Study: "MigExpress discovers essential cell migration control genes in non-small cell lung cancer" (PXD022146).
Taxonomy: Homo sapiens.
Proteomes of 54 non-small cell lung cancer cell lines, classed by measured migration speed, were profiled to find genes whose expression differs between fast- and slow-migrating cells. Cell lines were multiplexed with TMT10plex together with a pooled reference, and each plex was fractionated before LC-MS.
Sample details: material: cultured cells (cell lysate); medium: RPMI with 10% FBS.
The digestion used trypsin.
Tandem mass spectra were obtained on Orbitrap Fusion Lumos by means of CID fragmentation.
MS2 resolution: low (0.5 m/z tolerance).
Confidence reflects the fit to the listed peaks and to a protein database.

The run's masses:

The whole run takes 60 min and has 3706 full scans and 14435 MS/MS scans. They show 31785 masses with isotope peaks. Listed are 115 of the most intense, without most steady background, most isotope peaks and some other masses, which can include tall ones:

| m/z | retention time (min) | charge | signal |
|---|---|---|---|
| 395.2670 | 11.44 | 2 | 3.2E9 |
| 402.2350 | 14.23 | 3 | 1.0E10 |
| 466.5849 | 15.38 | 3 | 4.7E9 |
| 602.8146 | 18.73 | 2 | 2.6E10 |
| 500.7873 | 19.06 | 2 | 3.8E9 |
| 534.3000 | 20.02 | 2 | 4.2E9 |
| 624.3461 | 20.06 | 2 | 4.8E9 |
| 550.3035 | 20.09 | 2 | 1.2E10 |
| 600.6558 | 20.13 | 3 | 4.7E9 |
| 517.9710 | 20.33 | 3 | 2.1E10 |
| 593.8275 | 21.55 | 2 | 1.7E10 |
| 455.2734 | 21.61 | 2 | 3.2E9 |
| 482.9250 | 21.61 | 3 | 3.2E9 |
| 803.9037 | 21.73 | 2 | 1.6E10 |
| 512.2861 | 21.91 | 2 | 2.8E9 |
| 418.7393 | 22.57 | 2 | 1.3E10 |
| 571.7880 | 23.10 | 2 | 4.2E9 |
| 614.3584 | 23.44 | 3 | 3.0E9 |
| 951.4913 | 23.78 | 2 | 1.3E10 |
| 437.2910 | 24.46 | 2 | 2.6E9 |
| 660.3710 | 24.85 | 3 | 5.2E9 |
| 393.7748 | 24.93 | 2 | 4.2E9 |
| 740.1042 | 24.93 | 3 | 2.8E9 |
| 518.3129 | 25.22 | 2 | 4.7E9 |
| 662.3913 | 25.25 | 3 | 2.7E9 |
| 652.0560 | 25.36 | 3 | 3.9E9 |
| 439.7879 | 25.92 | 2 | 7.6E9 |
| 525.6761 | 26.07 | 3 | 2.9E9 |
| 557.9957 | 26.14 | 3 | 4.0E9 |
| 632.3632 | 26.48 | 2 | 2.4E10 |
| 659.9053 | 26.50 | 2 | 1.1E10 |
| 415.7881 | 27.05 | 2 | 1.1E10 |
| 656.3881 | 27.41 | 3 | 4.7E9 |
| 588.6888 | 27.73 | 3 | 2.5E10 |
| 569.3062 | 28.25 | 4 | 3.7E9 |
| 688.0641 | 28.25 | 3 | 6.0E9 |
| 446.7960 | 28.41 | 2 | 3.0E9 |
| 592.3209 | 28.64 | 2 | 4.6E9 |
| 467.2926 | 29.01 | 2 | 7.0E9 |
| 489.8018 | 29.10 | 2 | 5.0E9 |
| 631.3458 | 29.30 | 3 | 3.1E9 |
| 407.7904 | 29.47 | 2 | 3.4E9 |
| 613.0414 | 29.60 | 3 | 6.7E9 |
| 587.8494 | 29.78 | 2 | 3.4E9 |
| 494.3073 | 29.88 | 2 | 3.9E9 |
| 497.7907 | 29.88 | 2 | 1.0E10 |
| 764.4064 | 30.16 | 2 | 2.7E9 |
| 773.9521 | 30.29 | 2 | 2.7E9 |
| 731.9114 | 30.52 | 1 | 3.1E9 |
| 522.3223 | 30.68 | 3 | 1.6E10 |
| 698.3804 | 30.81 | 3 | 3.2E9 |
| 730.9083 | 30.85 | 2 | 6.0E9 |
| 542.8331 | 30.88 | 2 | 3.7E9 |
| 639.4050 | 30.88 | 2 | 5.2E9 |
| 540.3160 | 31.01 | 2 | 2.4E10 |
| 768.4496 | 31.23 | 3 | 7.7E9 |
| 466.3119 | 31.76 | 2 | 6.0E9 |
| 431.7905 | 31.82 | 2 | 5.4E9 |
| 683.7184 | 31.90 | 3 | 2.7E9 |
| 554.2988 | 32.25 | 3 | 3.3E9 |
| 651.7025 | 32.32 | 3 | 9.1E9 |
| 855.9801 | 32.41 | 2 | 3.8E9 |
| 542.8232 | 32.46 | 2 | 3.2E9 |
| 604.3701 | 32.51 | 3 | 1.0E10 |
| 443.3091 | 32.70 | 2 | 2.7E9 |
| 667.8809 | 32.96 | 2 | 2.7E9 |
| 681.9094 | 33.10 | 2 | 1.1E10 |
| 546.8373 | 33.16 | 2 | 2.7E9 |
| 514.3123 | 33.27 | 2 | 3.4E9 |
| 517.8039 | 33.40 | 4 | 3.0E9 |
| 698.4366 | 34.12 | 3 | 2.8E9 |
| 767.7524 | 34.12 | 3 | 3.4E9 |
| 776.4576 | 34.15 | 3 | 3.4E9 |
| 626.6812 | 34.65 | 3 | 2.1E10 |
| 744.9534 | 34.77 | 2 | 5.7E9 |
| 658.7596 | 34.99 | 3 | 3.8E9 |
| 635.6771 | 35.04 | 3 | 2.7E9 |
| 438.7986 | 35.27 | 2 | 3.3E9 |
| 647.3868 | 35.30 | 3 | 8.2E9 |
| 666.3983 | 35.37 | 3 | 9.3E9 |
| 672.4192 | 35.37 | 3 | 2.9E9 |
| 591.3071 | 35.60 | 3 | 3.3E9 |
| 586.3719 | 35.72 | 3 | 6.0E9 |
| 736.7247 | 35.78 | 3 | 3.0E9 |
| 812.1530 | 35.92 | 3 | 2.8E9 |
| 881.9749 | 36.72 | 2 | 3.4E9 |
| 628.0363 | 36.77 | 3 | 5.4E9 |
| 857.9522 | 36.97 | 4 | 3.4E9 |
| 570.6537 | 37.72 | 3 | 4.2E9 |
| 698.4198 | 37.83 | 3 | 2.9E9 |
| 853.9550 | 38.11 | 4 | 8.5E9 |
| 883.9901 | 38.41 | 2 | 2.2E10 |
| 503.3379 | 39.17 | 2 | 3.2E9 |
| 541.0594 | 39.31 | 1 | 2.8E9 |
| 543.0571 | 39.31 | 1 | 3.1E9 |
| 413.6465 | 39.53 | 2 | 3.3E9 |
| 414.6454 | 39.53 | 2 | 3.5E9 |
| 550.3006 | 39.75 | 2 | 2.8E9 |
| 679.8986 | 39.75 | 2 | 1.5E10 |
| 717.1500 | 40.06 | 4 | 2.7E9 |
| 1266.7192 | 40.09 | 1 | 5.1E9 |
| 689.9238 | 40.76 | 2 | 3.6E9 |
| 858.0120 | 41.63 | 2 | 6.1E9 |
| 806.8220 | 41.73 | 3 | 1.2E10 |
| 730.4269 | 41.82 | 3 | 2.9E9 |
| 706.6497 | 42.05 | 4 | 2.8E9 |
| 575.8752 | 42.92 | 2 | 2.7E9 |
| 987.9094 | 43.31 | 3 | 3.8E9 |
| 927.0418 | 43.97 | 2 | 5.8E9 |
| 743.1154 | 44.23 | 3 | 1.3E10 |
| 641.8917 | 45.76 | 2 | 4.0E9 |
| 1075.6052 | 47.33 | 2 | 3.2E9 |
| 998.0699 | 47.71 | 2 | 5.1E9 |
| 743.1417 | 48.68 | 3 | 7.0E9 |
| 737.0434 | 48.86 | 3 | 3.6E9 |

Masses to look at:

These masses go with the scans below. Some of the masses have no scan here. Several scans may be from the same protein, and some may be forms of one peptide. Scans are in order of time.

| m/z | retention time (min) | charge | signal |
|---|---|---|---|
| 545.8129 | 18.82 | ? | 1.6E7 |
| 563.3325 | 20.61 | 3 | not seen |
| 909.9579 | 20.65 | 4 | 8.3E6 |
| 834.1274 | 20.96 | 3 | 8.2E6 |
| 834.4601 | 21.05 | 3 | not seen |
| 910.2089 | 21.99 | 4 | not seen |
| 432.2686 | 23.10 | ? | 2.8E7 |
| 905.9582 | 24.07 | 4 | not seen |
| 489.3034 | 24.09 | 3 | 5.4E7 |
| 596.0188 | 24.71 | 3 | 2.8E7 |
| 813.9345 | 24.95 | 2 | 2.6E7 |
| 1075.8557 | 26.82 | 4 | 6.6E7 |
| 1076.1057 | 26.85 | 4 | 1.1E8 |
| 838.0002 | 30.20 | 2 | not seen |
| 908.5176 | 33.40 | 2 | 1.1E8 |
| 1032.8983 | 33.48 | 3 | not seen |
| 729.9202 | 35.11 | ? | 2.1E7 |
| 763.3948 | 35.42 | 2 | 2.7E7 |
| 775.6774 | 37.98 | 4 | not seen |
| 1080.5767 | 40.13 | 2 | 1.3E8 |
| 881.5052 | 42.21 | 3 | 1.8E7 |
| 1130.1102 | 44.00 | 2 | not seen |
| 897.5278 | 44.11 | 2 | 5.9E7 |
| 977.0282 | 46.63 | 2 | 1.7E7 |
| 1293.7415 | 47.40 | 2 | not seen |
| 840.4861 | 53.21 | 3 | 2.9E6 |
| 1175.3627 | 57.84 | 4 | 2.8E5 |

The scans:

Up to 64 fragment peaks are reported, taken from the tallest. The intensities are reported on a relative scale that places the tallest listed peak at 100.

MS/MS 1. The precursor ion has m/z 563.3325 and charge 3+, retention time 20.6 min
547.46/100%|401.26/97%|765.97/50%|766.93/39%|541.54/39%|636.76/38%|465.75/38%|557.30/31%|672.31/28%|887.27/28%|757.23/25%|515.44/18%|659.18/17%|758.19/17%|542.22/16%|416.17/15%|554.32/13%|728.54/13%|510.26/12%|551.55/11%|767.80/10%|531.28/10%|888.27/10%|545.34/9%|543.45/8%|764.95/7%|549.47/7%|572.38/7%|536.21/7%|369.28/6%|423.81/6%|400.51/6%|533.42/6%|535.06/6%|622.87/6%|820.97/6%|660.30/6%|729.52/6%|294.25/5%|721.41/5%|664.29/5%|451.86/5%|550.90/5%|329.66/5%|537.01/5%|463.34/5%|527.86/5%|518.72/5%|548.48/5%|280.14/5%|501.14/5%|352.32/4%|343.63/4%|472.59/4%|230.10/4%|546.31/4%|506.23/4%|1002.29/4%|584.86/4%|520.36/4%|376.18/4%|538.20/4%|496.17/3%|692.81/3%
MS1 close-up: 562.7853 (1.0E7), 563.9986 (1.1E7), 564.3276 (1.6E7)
Peak annotations:
401.26,b3++
416.17,y4+
465.75,b4++
515.44,b5++
542.22,y11-H2O++
545.34,y5+
546.31,y5+ M+1
551.55,y11++
557.30,precursor-H2O+++
572.38,b7++
636.76,b8++
659.18,y7+
660.30,y7+ M+1
672.31,b9++
728.54,b10++
757.23,b11++
887.27,y9+
888.27,y9+ M+1
1002.29,y10+
Peptide: (tmt)-K(tmt)VDEVGGEALGR, 99%

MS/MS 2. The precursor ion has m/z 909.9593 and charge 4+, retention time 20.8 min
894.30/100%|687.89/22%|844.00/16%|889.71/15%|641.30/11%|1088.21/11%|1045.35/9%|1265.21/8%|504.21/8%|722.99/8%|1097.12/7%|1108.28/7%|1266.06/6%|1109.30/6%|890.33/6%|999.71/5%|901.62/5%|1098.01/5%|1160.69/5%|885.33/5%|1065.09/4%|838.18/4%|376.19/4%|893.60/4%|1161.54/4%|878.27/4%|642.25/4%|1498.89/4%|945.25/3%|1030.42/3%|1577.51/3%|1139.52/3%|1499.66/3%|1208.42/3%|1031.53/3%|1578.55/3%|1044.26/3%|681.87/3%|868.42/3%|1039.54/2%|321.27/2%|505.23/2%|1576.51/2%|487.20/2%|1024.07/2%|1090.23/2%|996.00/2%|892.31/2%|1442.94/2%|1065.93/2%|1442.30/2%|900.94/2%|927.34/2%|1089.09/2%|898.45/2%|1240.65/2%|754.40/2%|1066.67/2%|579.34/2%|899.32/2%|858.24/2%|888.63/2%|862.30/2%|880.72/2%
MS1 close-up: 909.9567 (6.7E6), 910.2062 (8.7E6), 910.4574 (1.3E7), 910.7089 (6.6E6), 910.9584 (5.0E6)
Peak annotations:
321.27,y3++
376.19,y1+
487.20,y2-NH3+
504.21,y2+
505.23,y2+ M+1
641.30,y3+
642.25,y3+ M+1
687.89,y15+++
722.99,y11++
754.40,y4+
844.00,y19+++
868.42,y5+
945.25,b6+
996.00,b13++
1045.35,b24+++
1097.12,b15++
1108.28,b7+
1109.30,b7+ M+1
1139.52,y8-H2O+
1265.21,y19++
1498.89,b23++
1576.51,b11+
Peptide: (tmt)-GM(ox)FYNSYPQQDGK(tmt)SDGTETSTNLHQK(tmt), 99%

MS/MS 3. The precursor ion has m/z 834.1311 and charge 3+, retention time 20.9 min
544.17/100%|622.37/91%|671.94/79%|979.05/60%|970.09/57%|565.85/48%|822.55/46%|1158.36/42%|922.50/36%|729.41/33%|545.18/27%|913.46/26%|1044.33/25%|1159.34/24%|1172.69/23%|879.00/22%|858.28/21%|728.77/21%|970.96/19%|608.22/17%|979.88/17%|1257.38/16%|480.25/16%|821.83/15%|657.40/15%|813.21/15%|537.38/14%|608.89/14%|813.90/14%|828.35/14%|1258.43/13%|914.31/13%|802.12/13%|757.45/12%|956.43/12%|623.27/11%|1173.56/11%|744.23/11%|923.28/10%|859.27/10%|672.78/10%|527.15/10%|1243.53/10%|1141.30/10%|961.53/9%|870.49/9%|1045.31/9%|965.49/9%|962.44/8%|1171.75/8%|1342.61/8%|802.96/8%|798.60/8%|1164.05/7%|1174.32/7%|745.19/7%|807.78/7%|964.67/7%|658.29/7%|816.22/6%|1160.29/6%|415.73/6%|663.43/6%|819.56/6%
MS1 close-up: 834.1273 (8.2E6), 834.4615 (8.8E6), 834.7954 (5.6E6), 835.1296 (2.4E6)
Peak annotations:
415.73,b4++
480.25,b5++
527.15,y5-NH3+
537.38,b6++
544.17,y5+
545.18,y5+ M+1
565.85,b7++
622.37,b8++
671.94,b9++
728.77,b10++
729.41,b3+
744.23,y7+
757.45,b11++
821.83,b12++
828.35,precursor-H2O+++
858.28,y8+
859.27,y8+ M+1
879.00,b13++
913.46,b14-H2O++ or y18-NH3++
922.50,b14++
970.09,b15-H2O++
979.05,b15++
1044.33,y10+
1045.31,y10+ M+1
1158.36,y11+
1159.34,y11+ M+1
1164.05,b19++
1243.53,b8+
1257.38,y12+
1258.43,y12+ M+1
1342.61,b9+
Peptide: (tmt)-AK(tmt)ATENGLVNGENSIPNGTR, 90%

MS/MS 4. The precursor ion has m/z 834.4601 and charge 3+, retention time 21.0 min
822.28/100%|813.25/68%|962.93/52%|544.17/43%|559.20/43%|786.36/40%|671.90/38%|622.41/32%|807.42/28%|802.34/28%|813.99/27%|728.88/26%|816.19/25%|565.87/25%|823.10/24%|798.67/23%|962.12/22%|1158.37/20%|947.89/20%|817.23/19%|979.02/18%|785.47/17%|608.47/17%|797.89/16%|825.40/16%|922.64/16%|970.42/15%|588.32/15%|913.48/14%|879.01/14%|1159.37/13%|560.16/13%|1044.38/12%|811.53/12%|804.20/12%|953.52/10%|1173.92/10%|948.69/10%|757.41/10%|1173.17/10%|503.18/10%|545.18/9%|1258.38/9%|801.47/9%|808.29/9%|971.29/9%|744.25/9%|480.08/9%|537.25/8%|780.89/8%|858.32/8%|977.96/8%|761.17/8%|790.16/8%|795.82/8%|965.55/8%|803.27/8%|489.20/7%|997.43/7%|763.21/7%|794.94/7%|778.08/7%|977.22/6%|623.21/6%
Peak annotations:
544.17,y5+
545.18,y5+ M+1
565.87,b7++
622.41,b8++
671.90,b9++
728.88,b10++
744.25,y7+
757.41,b11++
813.25,b12-H2O++
822.28,b12++
858.32,y8+
879.01,b13++
979.02,b15++
1044.38,y10+
1158.37,y11+
1159.37,y11+ M+1
Peptide: (tmt)-AK(tmt)ATENGLVNGENSIPNGTR with an M+1 precursor, 99%

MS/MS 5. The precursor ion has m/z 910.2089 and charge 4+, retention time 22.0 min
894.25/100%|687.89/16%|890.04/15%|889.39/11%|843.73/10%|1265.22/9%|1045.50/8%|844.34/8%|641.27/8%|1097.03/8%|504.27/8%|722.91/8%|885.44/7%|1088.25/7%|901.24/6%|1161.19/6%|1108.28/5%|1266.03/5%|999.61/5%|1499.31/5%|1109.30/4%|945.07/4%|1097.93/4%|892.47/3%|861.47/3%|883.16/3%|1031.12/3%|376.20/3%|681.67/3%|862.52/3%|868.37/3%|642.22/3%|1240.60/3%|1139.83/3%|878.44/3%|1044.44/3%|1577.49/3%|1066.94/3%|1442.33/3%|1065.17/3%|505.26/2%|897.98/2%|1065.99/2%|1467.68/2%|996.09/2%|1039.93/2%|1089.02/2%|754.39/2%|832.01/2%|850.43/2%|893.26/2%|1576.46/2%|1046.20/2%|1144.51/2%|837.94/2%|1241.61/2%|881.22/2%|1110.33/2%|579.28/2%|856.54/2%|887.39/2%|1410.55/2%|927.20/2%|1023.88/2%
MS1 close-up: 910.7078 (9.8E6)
Peak annotations:
376.20,y1+
504.27,y2+
505.26,y2+ M+1
641.27,y3+
642.22,y3+ M+1
687.89,y15+++
722.91,y11++
754.39,y4+
843.73,y19+++
850.43,y5-H2O+
868.37,y5+
996.09,b13++
1045.50,b24+++
1097.03,b15++
1108.28,b7+
1109.30,b7+ M+1
1240.60,b18++
1265.22,y19++
Peptide: (tmt)-GM(ox)FYNSYPQQDGK(tmt)SDGTETSTNLHQK(tmt) with an M+1 precursor, 99%

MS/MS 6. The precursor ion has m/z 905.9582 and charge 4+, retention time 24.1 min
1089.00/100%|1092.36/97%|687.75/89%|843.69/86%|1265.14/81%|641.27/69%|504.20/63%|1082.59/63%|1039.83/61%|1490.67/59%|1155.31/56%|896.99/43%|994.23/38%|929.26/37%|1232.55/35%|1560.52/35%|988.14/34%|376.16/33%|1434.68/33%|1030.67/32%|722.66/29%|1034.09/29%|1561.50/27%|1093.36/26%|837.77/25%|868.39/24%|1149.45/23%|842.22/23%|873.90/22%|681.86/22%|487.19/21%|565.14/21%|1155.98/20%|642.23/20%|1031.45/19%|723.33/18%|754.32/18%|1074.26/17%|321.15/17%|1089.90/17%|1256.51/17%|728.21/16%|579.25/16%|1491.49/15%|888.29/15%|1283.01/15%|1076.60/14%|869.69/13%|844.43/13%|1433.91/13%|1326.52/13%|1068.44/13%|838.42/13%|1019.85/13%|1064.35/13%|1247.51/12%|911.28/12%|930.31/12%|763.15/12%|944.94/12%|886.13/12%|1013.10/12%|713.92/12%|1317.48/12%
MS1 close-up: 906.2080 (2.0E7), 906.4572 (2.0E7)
Against scan 2, the neutral mass is about 16.00 Da lighter. The peaks in common include that scan's y2+, y3+, y3++, y4+, y5+, y15+++, y19++ and y19+++. Moved by the same mass, divided by the ion's charge: that scan's b6+ to 929.26, b7+ to 1092.36, b11+ to 1560.52, b13++ to 988.14, b23++ to 1490.67.
Peak annotations:
321.15,y3++
376.16,y1+
487.19,y2-NH3+
504.20,y2+
565.14,b3+
579.25,y8++
641.27,y3+
642.23,y3+ M+1
687.75,y15+++
723.33,b10++ or y11++
728.21,b4+
754.32,y4+
842.22,b5+
843.69,y19+++
868.39,y5+
911.28,b6-H2O+
929.26,b6+
930.31,b6+ M+1
988.14,b13++
1039.83,b24+++
1064.35,a7+
1068.44,y24+++
1082.59,b25+++
1089.00,b15++ or y16++
1092.36,b7+
1093.36,b7+ M+1
1232.55,b18++
1265.14,y19++
1283.01,b19++
1317.48,b9+
1326.52,b20++
1433.91,b22++
1490.67,b23++
1560.52,b11+
1561.50,b11+ M+1
Peptide: (tmt)-GMFYNSYPQQDGK(tmt)SDGTETSTNLHQK(tmt), 99%

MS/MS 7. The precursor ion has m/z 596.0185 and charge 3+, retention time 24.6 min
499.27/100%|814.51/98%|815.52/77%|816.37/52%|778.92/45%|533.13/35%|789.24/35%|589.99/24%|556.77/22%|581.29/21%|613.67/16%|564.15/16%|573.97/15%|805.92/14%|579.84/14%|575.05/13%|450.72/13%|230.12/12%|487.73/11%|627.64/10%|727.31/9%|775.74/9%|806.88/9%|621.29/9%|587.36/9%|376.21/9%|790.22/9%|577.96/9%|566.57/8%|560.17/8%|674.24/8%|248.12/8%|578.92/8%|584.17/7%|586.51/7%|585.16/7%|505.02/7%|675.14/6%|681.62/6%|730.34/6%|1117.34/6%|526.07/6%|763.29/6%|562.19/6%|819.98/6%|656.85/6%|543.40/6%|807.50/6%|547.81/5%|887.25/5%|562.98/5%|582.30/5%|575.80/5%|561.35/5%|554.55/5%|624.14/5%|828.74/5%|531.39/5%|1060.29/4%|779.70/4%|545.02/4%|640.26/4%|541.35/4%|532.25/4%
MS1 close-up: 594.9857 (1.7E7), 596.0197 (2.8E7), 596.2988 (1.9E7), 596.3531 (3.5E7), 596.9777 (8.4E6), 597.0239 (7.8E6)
Peak annotations:
376.21,y1+
499.27,y4++
556.77,y5++
573.97,b6++
589.99,precursor-H2O+++
621.29,y6++
640.26,y3+
656.85,y7++
674.24,b4+
730.34,y8++
789.24,b5+
790.22,b5+ M+1
Peptide: (tmt)-PFAEDK(tmt)TYK(tmt), 99%

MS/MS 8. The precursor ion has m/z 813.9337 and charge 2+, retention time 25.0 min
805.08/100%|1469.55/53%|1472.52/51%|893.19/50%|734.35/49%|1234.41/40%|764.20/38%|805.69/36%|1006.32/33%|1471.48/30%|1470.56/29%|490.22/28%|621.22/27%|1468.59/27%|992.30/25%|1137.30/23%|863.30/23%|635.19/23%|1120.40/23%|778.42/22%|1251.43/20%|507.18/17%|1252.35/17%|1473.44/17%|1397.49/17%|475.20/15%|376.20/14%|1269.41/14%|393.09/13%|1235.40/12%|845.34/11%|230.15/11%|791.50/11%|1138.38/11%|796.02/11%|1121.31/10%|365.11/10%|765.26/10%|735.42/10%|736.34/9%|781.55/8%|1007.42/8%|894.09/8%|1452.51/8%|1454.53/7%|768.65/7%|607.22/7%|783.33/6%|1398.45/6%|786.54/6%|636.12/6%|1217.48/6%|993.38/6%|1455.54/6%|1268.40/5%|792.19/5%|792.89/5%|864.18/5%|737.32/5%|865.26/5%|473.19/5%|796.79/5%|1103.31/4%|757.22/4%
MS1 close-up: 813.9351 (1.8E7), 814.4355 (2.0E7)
Peak annotations:
365.11,a1+
376.20,y1+
393.09,b1+
473.19,y2-NH3+
490.22,y2+
507.18,b2+
607.22,a3+
621.22,y3+
635.19,b3+
636.12,b3+ M+1
734.35,y4+
735.42,y4+ M+1
764.20,b4+
765.26,b4+ M+1
805.08,precursor-H2O++
805.69,precursor-NH3++
845.34,y5-H2O+
863.30,y5+
864.18,y5+ M+1
893.19,b5+
894.09,b5+ M+1
992.30,y6+
993.38,y6+ M+1
1006.32,b6+
1007.42,b6+ M+1
1103.31,y7-NH3+
1120.40,y7+
1121.31,y7+ M+1
1137.30,b7+
1138.38,b7+ M+1
1217.48,y8-NH3+
1234.41,y8+
1235.40,y8+ M+1
1251.43,b8+
1252.35,b8+ M+1
Peptide: (tmt)-YNQEELMNK(tmt), 99%

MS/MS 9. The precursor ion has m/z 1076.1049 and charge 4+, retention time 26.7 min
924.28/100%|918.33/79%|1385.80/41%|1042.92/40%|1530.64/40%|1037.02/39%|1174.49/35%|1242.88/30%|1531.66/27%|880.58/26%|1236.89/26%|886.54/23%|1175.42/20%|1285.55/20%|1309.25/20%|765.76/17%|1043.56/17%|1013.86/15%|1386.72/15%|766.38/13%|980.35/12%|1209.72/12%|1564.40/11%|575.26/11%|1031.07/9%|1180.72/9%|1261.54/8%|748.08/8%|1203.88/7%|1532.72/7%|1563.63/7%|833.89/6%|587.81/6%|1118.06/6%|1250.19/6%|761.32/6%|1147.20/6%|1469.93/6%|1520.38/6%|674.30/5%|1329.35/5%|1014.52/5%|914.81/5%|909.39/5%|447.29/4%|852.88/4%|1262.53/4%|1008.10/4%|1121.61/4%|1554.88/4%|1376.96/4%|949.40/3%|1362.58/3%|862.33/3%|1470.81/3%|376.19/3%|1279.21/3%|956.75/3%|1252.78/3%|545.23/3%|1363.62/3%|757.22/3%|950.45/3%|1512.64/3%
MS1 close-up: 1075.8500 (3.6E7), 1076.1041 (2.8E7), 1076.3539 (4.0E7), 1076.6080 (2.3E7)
Peak annotations:
376.19,y1+
447.29,y2+
545.23,b3+
575.26,y3+
587.81,y9++
674.30,y4+
761.32,y5+
765.76,y13++
862.33,y6+
880.58,b20-H2O+++
886.54,b20+++
924.28,b21+++
949.40,y7+
980.35,b23+++
1013.86,b24+++
1014.52,b13++
1042.92,b25+++
1121.61,b15++
1174.49,y9+
1175.42,y9+ M+1
1180.72,b29+++
1209.72,b30+++
1236.89,b31-H2O+++ or b31-NH3+++
1242.88,b31+++
1250.19,b18++
1261.54,y10+
1262.53,y10+ M+1
1285.55,b32+++ or y32-NH3+++
1309.25,b33+++
1329.35,b20++
1362.58,y11+
1363.62,y11+ M+1
1385.80,b21++
1469.93,b23++
1512.64,y13-H2O+
1520.38,b24++
1530.64,y13+
1531.66,y13+ M+1
1554.88,b25-H2O++
Peptide: (tmt)-ISDGK(tmt)K(tmt)QEGPATQVDSAVGTLPATSPQSTSVQAK(tmt) with an M+1 precursor, 98%

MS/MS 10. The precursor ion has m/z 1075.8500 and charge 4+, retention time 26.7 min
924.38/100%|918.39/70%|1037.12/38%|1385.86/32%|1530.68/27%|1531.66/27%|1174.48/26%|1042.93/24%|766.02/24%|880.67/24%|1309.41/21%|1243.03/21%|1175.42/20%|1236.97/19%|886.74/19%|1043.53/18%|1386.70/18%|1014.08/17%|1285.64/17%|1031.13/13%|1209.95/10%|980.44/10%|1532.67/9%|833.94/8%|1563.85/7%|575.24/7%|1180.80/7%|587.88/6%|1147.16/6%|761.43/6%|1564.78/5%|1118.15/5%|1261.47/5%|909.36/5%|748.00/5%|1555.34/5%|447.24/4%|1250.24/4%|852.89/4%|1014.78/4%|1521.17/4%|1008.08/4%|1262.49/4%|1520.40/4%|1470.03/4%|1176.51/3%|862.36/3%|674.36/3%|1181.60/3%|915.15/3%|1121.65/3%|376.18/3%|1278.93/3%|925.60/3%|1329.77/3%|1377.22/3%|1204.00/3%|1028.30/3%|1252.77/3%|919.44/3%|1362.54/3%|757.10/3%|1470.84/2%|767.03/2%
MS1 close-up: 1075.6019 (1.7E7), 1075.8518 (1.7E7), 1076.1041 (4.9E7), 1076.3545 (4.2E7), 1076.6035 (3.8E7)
Peak annotations:
376.18,y1+
447.24,y2+
575.24,y3+
587.88,y9++
674.36,y4+
761.43,y5+
766.02,y13++
833.94,b18+++
862.36,y6+
886.74,b20+++
918.39,b21-H2O+++
924.38,b21+++
980.44,b23+++
1014.08,b24+++
1014.78,b13++
1037.12,b25-H2O+++
1042.93,b25+++
1121.65,b15++
1174.48,y9+
1175.42,y9+ M+1
1209.95,b30+++
1250.24,b18++
1285.64,b32+++ or y32-NH3+++
1309.41,b33+++
1385.86,b21++
1470.03,b23++
1520.40,b24++
1530.68,y13+
1531.66,y13+ M+1
1563.85,b25++
Peptide: (tmt)-ISDGK(tmt)K(tmt)QEGPATQVDSAVGTLPATSPQSTSVQAK(tmt), 99%

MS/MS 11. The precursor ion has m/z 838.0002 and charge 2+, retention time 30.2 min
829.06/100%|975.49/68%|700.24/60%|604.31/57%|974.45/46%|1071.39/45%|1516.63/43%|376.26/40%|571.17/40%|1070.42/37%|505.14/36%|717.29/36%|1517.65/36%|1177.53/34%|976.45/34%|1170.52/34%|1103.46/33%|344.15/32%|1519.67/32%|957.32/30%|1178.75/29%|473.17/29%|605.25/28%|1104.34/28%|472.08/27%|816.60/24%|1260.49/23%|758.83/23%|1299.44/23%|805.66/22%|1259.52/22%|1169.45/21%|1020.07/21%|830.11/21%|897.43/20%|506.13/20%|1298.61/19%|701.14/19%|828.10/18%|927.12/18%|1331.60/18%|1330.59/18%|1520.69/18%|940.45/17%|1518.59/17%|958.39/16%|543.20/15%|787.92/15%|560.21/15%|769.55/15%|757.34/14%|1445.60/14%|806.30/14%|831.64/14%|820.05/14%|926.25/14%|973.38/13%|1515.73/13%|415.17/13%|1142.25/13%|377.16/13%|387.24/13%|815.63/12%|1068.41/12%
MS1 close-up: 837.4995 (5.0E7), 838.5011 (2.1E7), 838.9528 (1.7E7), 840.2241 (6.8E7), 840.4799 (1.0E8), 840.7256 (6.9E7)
Peak annotations:
344.15,b1+
376.26,y1+
377.16,y1+ M+1
387.24,a2+
415.17,b2+
472.08,b3+
505.14,y2+
543.20,a4+
571.17,b4+
604.31,y3+
605.25,y3+ M+1
700.24,b5+
701.14,b5+ M+1
717.29,y4+
757.34,b6+
957.32,b8+
958.39,b8+ M+1
974.45,y7+
1070.42,b9+
1103.46,y8+
1104.34,y8+ M+1
1169.45,b10+
1259.52,y10+
1298.61,b11+
1330.59,y11+
1331.60,y11+ M+1
Peptide: (tmt)-NAGVEGSLIVEK(tmt) with an M+1 precursor, 90%; else (tmt)-QLQTAVSNVEK(tmt), 5%
The fragments do not clearly separate these candidates.

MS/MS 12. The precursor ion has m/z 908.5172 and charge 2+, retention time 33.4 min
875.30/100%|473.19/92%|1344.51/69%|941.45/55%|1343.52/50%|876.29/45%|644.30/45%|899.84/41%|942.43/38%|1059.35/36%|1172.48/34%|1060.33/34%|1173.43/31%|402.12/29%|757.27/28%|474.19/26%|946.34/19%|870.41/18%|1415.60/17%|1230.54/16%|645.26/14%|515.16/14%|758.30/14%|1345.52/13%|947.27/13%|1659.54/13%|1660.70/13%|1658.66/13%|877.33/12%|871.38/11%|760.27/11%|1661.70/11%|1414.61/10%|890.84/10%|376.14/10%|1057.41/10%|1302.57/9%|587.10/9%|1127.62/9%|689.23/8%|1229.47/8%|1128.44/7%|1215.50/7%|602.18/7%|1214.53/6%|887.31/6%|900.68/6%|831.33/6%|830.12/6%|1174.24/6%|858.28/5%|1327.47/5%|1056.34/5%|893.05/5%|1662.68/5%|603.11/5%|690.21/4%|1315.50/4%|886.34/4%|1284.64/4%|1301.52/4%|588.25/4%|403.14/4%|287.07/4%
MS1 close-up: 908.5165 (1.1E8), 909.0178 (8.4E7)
Peak annotations:
287.07,b1+
376.14,y1+
402.12,b2+
403.14,b2+ M+1
473.19,y2+
474.19,y2+ M+1
515.16,b3+
587.10,y3+
588.25,y3+ M+1
602.18,b4+
644.30,y4+
645.26,y4+ M+1
689.23,b5+
690.21,b5+ M+1
757.27,y5+
758.30,y5+ M+1
760.27,b6+
858.28,b7-NH3+
870.41,y6+
871.38,y6+ M+1
875.30,b7+
876.29,b7+ M+1
899.84,precursor-H2O++
941.45,y7+
942.43,y7+ M+1
946.34,b8+
947.27,b8+ M+1
1056.34,y8+
1059.35,b9+
1127.62,y9+
1128.44,y9+ M+1
1172.48,b10+
1173.43,b10+ M+1
1214.53,y10+
1229.47,b11+
1284.64,y11-NH3+
1301.52,y11+
1315.50,a12+
1343.52,b12+
1414.61,y12+
Peptide: (tmt)-GDLSSADAILGNPK(tmt), 99%

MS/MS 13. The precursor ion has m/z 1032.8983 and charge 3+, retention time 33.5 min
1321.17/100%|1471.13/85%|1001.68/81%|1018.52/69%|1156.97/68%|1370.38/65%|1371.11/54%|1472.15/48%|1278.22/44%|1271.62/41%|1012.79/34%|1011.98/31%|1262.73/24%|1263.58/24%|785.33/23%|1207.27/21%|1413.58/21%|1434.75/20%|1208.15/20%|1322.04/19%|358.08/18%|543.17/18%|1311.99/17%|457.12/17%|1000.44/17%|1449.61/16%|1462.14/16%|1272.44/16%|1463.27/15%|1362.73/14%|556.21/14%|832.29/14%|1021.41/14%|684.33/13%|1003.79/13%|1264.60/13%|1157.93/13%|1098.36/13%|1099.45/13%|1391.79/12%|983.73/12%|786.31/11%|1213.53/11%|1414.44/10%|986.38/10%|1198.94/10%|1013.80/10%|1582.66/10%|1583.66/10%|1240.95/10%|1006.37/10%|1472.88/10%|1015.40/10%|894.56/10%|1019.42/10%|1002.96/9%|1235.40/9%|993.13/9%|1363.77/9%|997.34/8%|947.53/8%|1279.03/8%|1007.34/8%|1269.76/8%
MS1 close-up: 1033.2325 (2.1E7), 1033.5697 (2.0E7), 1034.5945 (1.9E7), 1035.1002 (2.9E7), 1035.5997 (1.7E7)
Peak annotations:
358.08,b1+
457.12,b2+
543.17,y5+
556.21,b3+
684.33,b4+
785.33,b5+
786.31,b5+ M+1
894.56,y17++
1000.44,y19++ or b16++
1098.36,y11+
1156.97,y22++
1207.27,y23++
1213.53,b21++
1271.62,y24++
1321.17,y25++
1362.73,b24++
1370.38,y26++
1413.58,b25++
1462.14,b26++
1582.66,y15-NH3+
1583.66,y15-NH3+ M+1
Peptide: (tmt)-QVVQTPNTVLSTPFRTPSNGAEGLTPR, 99%

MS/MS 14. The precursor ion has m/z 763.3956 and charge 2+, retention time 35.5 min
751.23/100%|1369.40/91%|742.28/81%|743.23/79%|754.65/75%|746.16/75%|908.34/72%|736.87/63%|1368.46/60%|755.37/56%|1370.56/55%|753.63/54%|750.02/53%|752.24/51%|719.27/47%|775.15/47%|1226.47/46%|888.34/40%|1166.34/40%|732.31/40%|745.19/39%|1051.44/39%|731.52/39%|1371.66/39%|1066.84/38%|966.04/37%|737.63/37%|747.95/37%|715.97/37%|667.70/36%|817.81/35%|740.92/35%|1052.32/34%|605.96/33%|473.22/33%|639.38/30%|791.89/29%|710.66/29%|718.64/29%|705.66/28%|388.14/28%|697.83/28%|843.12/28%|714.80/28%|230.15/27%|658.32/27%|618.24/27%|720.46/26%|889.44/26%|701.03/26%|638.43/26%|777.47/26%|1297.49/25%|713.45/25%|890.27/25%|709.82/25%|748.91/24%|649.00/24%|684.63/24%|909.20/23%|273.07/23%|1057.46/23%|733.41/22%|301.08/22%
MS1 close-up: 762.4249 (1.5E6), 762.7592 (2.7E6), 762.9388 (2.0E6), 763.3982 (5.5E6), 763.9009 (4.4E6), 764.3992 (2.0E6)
Peak annotations:
273.07,a1+
301.08,b1+
388.14,b2+
473.22,a3+
638.43,y4+
751.23,y5+
752.24,y5+ M+1
754.65,precursor-H2O++
775.15,b5+
888.34,b6+
889.44,b6+ M+1
1051.44,b7+
Peptide: (tmt)-ASLC(cam)NLYNWR, 90%

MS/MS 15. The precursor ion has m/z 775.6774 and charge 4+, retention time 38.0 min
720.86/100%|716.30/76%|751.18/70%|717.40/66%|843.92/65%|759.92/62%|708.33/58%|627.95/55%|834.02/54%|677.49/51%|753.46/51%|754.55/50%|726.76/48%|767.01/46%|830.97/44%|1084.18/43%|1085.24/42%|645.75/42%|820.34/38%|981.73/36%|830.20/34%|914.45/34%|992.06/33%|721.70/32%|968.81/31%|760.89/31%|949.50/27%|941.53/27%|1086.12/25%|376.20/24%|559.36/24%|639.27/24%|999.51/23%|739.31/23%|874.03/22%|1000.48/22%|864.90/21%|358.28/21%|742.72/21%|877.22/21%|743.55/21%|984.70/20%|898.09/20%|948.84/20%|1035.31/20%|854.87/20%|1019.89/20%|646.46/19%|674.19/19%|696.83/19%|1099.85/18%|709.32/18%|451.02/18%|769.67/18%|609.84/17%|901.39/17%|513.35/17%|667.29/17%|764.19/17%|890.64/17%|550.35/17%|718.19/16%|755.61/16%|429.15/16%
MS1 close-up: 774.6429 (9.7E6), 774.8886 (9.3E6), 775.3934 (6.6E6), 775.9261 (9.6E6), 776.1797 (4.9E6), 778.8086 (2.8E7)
Peak annotations:
376.20,y1+
513.35,y2+
559.36,b8++
609.84,b9++
627.95,y9++ or y15+++
677.49,y10++
716.30,b4+
739.31,y4+
830.20,b5+ or b13++
834.02,y13++
864.90,b14-H2O++
874.03,b14++
898.09,y14++
901.39,b6+
941.53,y15++
981.73,y6+
992.06,y16++
Peptide: (tmt)-VHSYNASETSQLLSVSEGELILHK(tmt), 99%

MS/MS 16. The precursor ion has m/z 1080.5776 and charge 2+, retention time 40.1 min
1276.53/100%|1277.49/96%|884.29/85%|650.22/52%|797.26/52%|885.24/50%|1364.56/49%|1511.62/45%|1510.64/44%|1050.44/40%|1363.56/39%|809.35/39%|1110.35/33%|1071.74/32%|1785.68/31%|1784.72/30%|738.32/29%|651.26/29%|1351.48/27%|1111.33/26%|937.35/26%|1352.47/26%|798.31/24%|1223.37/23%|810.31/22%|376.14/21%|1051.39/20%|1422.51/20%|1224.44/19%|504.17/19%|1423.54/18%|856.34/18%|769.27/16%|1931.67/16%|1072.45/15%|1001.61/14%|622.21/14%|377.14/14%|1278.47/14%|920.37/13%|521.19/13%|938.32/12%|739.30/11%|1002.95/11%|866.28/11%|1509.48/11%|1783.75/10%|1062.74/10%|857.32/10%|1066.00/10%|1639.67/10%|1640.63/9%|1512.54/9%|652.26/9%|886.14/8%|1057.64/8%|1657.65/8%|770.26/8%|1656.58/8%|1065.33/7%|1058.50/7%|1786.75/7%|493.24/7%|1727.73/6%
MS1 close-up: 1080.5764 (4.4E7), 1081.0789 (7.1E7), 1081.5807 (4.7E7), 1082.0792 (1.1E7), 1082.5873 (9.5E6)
Peak annotations:
376.14,y1+
493.24,a3+
504.17,y2+
521.19,b3+
622.21,a4+
650.22,b4+
651.26,y3+
652.26,y3+ M+1
738.32,y4+
739.30,y4+ M+1
769.27,a5+
797.26,b5+
798.31,b5+ M+1
809.35,y5+
810.31,y5+ M+1
856.34,a6+
866.28,b6-H2O+
884.29,b6+
885.24,b6+ M+1
920.37,y6-NH3+
937.35,y6+
938.32,y6+ M+1
1050.44,y7+
1051.39,y7+ M+1
1071.74,precursor-H2O++
1072.45,precursor-NH3++
1110.35,b8+
1111.33,b8+ M+1
1223.37,b9+
1224.44,b9+ M+1
1276.53,y9+
1277.49,y9+ M+1
1351.48,b10+
1352.47,b10+ M+1
1363.56,y10+
1422.51,b11+
1423.54,b11+ M+1
1509.48,b12+
1510.64,y11+
1511.62,y11+ M+1
1639.67,y12+
1640.63,y12+ M+1
1656.58,b13+
1657.65,b13+ M+1
1783.75,y14+
1784.72,b14+
1785.68,b14+ M+1
Peptide: (tmt)-FGSEFSPELQASFQK(tmt), 99%

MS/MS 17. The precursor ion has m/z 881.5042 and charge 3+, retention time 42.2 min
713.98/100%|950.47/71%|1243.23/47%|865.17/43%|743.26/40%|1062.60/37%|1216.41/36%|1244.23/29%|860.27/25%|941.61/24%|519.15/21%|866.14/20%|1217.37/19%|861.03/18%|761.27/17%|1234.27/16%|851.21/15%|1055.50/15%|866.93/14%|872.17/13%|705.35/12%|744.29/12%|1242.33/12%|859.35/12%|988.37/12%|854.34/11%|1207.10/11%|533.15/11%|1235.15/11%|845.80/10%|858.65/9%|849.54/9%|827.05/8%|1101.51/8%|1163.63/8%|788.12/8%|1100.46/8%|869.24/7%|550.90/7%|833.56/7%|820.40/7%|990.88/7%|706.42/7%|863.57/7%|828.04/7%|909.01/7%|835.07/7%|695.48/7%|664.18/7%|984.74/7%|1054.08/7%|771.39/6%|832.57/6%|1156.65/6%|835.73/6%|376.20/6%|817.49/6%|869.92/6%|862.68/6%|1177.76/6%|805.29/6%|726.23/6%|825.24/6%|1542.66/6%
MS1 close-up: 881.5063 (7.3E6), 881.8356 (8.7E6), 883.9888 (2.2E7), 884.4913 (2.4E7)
Peak annotations:
376.20,a2+
519.15,b3+
533.15,y4+
550.90,y7++
664.18,y9++
705.35,y10-NH3++ or y10-H2O++
713.98,y10++
726.23,y6-NH3+
743.26,y6+
744.29,y6+ M+1
761.27,b5+
771.39,y11++
860.27,b6+
941.61,y14++ or b13-H2O++
950.47,b13++
988.37,b7+
1055.50,b15++
1062.60,y16++
1100.46,y7+
1101.51,b8+
1163.63,y18++
1177.76,b17++
1216.41,b9+
1217.37,b9+ M+1
1542.66,b12+
Peptide: (tmt)-SSDLEVQLDVNLK(tmt)PLPFNR, 99%

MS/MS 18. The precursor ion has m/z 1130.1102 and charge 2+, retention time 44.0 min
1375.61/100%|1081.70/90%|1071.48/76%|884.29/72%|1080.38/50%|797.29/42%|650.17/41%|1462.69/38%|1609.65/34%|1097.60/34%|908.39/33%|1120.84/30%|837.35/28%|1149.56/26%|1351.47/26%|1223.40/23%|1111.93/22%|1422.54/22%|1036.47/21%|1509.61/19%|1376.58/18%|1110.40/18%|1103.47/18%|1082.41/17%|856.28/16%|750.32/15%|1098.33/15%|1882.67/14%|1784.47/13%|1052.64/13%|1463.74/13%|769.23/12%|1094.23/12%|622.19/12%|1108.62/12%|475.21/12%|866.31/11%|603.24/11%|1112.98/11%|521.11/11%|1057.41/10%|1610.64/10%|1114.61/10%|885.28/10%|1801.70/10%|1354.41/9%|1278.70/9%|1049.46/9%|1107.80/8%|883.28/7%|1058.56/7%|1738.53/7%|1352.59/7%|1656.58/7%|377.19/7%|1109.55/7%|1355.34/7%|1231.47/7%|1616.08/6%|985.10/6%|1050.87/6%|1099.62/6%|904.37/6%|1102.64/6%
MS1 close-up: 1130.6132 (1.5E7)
Compared with scan 16, the neutral mass is about 99.07 Da heavier. Recurring here: that scan's b5+, b6+, b8+, b9+, b10+, b11+, b12+ and b13+. Shifted by that mass: that scan's y1+ to 475.21 (y2+ here), y2+ to 603.24 (y3+ here), y3+ to 750.32 (y4+ here), y4+ to 837.35 (y5+ here), y5+ to 908.39 (y6+ here).
Peak annotations:
377.19,b1+
475.21,y2+
521.11,b3+
603.24,y3+
622.19,a4+
650.17,b4+
750.32,y4+
769.23,a5+
797.29,b5+
837.35,y5+
856.28,a6+
866.31,b6-H2O+
884.29,b6+
885.28,b6+ M+1
904.37,y14-H2O++
908.39,y6+
1036.47,y7+
1071.48,b15++
1082.41,a8+
1110.40,b8+
1120.84,precursor-H2O++
1149.56,y8+
1223.40,b9+
1278.70,y9+
1351.47,b10+
1352.59,b10+ M+1
1375.61,y10+
1376.58,y10+ M+1
1422.54,b11+
1462.69,y11+
1463.74,y11+ M+1
1509.61,b12+
1609.65,y12+
1610.64,y12+ M+1
1656.58,b13+
Peptide: (tmt)-FGSEFSPELQASFQK(tmt)V, 99%

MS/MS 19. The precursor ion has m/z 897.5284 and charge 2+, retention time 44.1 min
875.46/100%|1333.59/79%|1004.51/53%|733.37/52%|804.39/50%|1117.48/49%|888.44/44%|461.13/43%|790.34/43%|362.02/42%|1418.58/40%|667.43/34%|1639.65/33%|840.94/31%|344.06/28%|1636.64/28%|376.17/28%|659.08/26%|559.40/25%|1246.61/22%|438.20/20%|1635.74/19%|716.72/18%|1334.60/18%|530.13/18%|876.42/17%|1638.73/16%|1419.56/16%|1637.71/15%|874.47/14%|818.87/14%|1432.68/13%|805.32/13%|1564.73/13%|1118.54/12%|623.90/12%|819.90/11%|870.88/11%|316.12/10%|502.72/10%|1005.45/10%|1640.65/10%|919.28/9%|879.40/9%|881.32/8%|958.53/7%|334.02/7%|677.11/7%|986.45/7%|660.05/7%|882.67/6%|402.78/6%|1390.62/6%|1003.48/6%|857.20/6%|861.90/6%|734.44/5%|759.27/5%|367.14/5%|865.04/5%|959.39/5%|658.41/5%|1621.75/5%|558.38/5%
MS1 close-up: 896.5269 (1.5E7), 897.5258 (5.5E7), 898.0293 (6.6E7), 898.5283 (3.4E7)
Peak annotations:
334.02,a3+
344.06,b3-H2O+
362.02,b3+
376.17,y1+
461.13,b4+
530.13,b5-H2O+
559.40,y6++
623.90,y7++
658.41,y8-H2O++
659.08,b6-H2O+
660.05,b6-H2O+ M+1
667.43,y8++
677.11,b6+
716.72,y9++
733.37,y2+
734.44,y2+ M+1
790.34,b7+ or y10++
804.39,y3+
805.32,y3+ M+1
840.94,y11++
875.46,y4+
876.42,y4+ M+1
888.44,precursor-H2O++
919.28,b8+
986.45,y5-H2O+
1004.51,y5+
1005.45,y5+ M+1
1117.48,y6+
1118.54,y6+ M+1
1246.61,y7+
1333.59,y8+
1334.60,y8+ M+1
1390.62,a11+
1418.58,b11+
1419.56,b11+ M+1
1432.68,y9+
Peptide: (ac)-ATFVSELEAAK(tmt)K(tmt), 99%

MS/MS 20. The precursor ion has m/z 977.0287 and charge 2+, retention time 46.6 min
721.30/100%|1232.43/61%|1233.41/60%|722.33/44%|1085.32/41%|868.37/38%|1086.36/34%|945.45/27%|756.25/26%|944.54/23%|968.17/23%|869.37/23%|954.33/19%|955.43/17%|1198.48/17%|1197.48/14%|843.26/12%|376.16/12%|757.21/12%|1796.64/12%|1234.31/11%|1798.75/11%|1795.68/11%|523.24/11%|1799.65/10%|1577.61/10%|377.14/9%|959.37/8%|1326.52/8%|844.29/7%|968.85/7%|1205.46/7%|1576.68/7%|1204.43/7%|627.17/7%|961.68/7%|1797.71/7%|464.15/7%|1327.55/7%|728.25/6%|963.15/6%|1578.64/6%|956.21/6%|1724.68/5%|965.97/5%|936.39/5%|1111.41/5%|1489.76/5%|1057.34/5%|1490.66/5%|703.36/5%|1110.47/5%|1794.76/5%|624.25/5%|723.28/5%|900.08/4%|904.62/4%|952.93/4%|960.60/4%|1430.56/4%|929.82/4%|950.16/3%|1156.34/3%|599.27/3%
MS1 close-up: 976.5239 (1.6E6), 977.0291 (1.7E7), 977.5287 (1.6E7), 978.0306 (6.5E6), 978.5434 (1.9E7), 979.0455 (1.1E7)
Peak annotations:
376.16,y1+
377.14,b1+
464.15,b2+
523.24,y2+
624.25,y3+
627.17,b3+
703.36,y4-H2O+
721.30,y4+
722.33,y4+ M+1
728.25,a4+
756.25,b4+
757.21,b4+ M+1
843.26,b5+
844.29,b5+ M+1
868.37,y5+
869.37,y5+ M+1
954.33,b6-H2O+
968.17,precursor-H2O++
1057.34,a7+
1085.32,b7+
1086.36,b7+ M+1
1110.47,y7+
1197.48,y8+
1204.43,a8+
1232.43,b8+
1233.41,b8+ M+1
1326.52,y9+
1327.55,y9+ M+1
1430.56,b10+
1489.76,y10+
1490.66,y10+ M+1
1576.68,y11+
1577.61,b11+
1578.64,b11+ M+1
Peptide: (tmt)-FSYESELFPTFK(tmt), 99%

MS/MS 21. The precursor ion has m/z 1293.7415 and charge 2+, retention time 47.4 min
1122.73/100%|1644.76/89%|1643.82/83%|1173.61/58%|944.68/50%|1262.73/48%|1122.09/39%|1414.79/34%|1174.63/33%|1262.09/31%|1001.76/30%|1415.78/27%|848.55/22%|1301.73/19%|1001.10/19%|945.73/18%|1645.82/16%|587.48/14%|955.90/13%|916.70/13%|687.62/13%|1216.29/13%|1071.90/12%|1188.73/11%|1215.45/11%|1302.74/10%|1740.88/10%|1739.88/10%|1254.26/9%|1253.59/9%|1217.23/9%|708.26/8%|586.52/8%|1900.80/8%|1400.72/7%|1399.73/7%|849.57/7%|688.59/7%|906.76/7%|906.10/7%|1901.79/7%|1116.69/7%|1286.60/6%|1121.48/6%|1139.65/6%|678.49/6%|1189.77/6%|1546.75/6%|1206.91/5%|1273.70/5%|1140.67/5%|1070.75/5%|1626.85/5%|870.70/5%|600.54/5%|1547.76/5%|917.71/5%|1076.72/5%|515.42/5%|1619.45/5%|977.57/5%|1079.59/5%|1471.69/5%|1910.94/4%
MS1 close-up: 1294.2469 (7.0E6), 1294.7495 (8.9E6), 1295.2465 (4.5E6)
Peak annotations: none
Peptide: no peptide assigned

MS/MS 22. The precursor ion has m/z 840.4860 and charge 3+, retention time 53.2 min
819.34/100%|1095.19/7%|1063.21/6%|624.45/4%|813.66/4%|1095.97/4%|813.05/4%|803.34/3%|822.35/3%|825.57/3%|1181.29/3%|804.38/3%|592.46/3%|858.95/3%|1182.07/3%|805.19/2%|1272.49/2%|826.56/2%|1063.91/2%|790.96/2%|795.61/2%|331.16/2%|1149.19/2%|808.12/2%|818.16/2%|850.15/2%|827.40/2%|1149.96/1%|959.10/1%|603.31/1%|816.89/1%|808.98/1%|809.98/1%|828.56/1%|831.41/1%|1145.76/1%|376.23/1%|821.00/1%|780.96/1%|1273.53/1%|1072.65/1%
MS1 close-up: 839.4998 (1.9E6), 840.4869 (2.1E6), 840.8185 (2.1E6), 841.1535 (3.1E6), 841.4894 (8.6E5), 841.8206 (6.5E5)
Peak annotations:
624.45,y8++
803.34,b5+
858.95,y12++
1095.19,y16++
1272.49,b9+
1273.53,b9+ M+1
Peptide: (tmt)-TPLFDQIIDM(ox)LRVEQVK(tmt), 90%

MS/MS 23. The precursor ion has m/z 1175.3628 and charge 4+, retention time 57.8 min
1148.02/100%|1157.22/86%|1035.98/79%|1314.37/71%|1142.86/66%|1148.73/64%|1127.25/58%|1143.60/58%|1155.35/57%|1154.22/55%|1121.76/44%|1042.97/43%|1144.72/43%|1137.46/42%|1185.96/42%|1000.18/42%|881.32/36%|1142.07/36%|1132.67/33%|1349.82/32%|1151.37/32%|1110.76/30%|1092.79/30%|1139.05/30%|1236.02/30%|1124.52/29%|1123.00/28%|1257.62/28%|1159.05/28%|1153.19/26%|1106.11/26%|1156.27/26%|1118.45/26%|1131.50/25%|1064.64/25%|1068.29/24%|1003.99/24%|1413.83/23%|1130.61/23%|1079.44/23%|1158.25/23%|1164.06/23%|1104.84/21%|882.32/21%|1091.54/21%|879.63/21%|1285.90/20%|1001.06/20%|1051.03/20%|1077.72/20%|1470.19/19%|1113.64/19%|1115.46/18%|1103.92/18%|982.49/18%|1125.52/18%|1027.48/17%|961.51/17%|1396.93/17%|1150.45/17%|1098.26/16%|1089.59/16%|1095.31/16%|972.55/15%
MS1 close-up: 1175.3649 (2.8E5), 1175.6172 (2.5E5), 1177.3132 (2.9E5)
Peak annotations:
881.32,y6+
882.32,y6+ M+1
982.49,y7+
1064.64,b15++
1092.79,y17++
1130.61,b6-H2O+
1148.73,b6+
1185.96,y18++
1257.62,b18++
1285.90,y20++
1314.37,y21++
1349.82,y22++
1413.83,y23++
1470.19,y24++
Peptide: (tmt)-DLDK(tmt)AM(ox)YFTQALQAGTVWVNTYNIVTC(cam)HTPFGGFK(tmt) with an M+1 precursor, 85%

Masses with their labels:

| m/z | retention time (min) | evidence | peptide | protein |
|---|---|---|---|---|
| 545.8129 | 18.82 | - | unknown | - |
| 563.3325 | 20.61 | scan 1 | (tmt)-K(tmt)VDEVGGEALGR | Hemoglobin fetal subunit beta (P02081) of Bos taurus (or a close relative), a contaminant |
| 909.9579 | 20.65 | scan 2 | (tmt)-GM(ox)FYNSYPQQDGK(tmt)SDGTETSTNLHQK(tmt) | PREP |
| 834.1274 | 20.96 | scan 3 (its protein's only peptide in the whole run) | (tmt)-AK(tmt)ATENGLVNGENSIPNGTR | SETD3 (rests on one peptide) |
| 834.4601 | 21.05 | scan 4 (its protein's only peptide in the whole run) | (tmt)-AK(tmt)ATENGLVNGENSIPNGTR with an M+1 precursor | SETD3 (rests on one peptide) |
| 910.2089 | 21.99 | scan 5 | (tmt)-GM(ox)FYNSYPQQDGK(tmt)SDGTETSTNLHQK(tmt) with an M+1 precursor | PREP |
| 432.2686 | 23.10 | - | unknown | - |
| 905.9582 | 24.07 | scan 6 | (tmt)-GMFYNSYPQQDGK(tmt)SDGTETSTNLHQK(tmt) | PREP |
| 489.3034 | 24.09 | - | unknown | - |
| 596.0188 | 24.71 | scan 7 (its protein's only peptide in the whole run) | (tmt)-PFAEDK(tmt)TYK(tmt) | MAVS (rests on one peptide) |
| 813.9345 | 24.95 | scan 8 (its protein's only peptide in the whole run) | (tmt)-YNQEELMNK(tmt) | NCOA2 (rests on one peptide) |
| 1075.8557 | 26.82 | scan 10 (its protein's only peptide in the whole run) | (tmt)-ISDGK(tmt)K(tmt)QEGPATQVDSAVGTLPATSPQSTSVQAK(tmt) | TCOF1 (rests on one peptide) |
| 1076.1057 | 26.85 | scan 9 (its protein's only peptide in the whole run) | (tmt)-ISDGK(tmt)K(tmt)QEGPATQVDSAVGTLPATSPQSTSVQAK(tmt) with an M+1 precursor | TCOF1 (rests on one peptide) |
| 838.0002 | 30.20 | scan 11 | (tmt)-NAGVEGSLIVEK(tmt) with an M+1 precursor | HSPD1 |
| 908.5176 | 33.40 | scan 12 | (tmt)-GDLSSADAILGNPK(tmt) | Hemoglobin fetal subunit beta (P02081) of Bos taurus (or a close relative), a contaminant |
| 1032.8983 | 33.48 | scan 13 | (tmt)-QVVQTPNTVLSTPFRTPSNGAEGLTPR | CDC5L |
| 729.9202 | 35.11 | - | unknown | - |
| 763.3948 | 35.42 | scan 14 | (tmt)-ASLC(cam)NLYNWR | AQR |
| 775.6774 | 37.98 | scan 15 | (tmt)-VHSYNASETSQLLSVSEGELILHK(tmt) | FASTKD5 |
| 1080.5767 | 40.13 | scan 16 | (tmt)-FGSEFSPELQASFQK(tmt) | Hemoglobin fetal subunit beta (P02081) of Bos taurus (or a close relative), a contaminant |
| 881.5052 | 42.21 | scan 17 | (tmt)-SSDLEVQLDVNLK(tmt)PLPFNR | FASTKD5 |
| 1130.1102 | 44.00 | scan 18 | (tmt)-FGSEFSPELQASFQK(tmt)V | Hemoglobin fetal subunit beta (P02081) of Bos taurus (or a close relative), a contaminant |
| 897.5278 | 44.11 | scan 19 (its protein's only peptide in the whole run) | (ac)-ATFVSELEAAK(tmt)K(tmt) | TADA1 (rests on one peptide) |
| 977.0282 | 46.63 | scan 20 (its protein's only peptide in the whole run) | (tmt)-FSYESELFPTFK(tmt) | RIOK2 (rests on one peptide) |
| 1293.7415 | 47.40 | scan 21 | unknown | - |
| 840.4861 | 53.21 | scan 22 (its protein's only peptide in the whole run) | (tmt)-TPLFDQIIDM(ox)LRVEQVK(tmt) | ALDH18A1 (rests on one peptide) |
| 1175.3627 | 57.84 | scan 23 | (tmt)-DLDK(tmt)AM(ox)YFTQALQAGTVWVNTYNIVTC(cam)HTPFGGFK(tmt) with an M+1 precursor | ALDH1B1 |

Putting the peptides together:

- Scans 1, 12, 16 and 18: 4 peptides of Hemoglobin fetal subunit beta (P02081, Bos taurus), a common contaminant. These scans cover residues 18-29, 45-58 and 117-132 of its 145 residues.
- Scans 15 and 17: 2 peptides of FAST kinase domain-containing protein 5, mitochondrial (FASTKD5, Q7L8L6). These scans cover residues 127-150 and 587-605 of its 764 residues.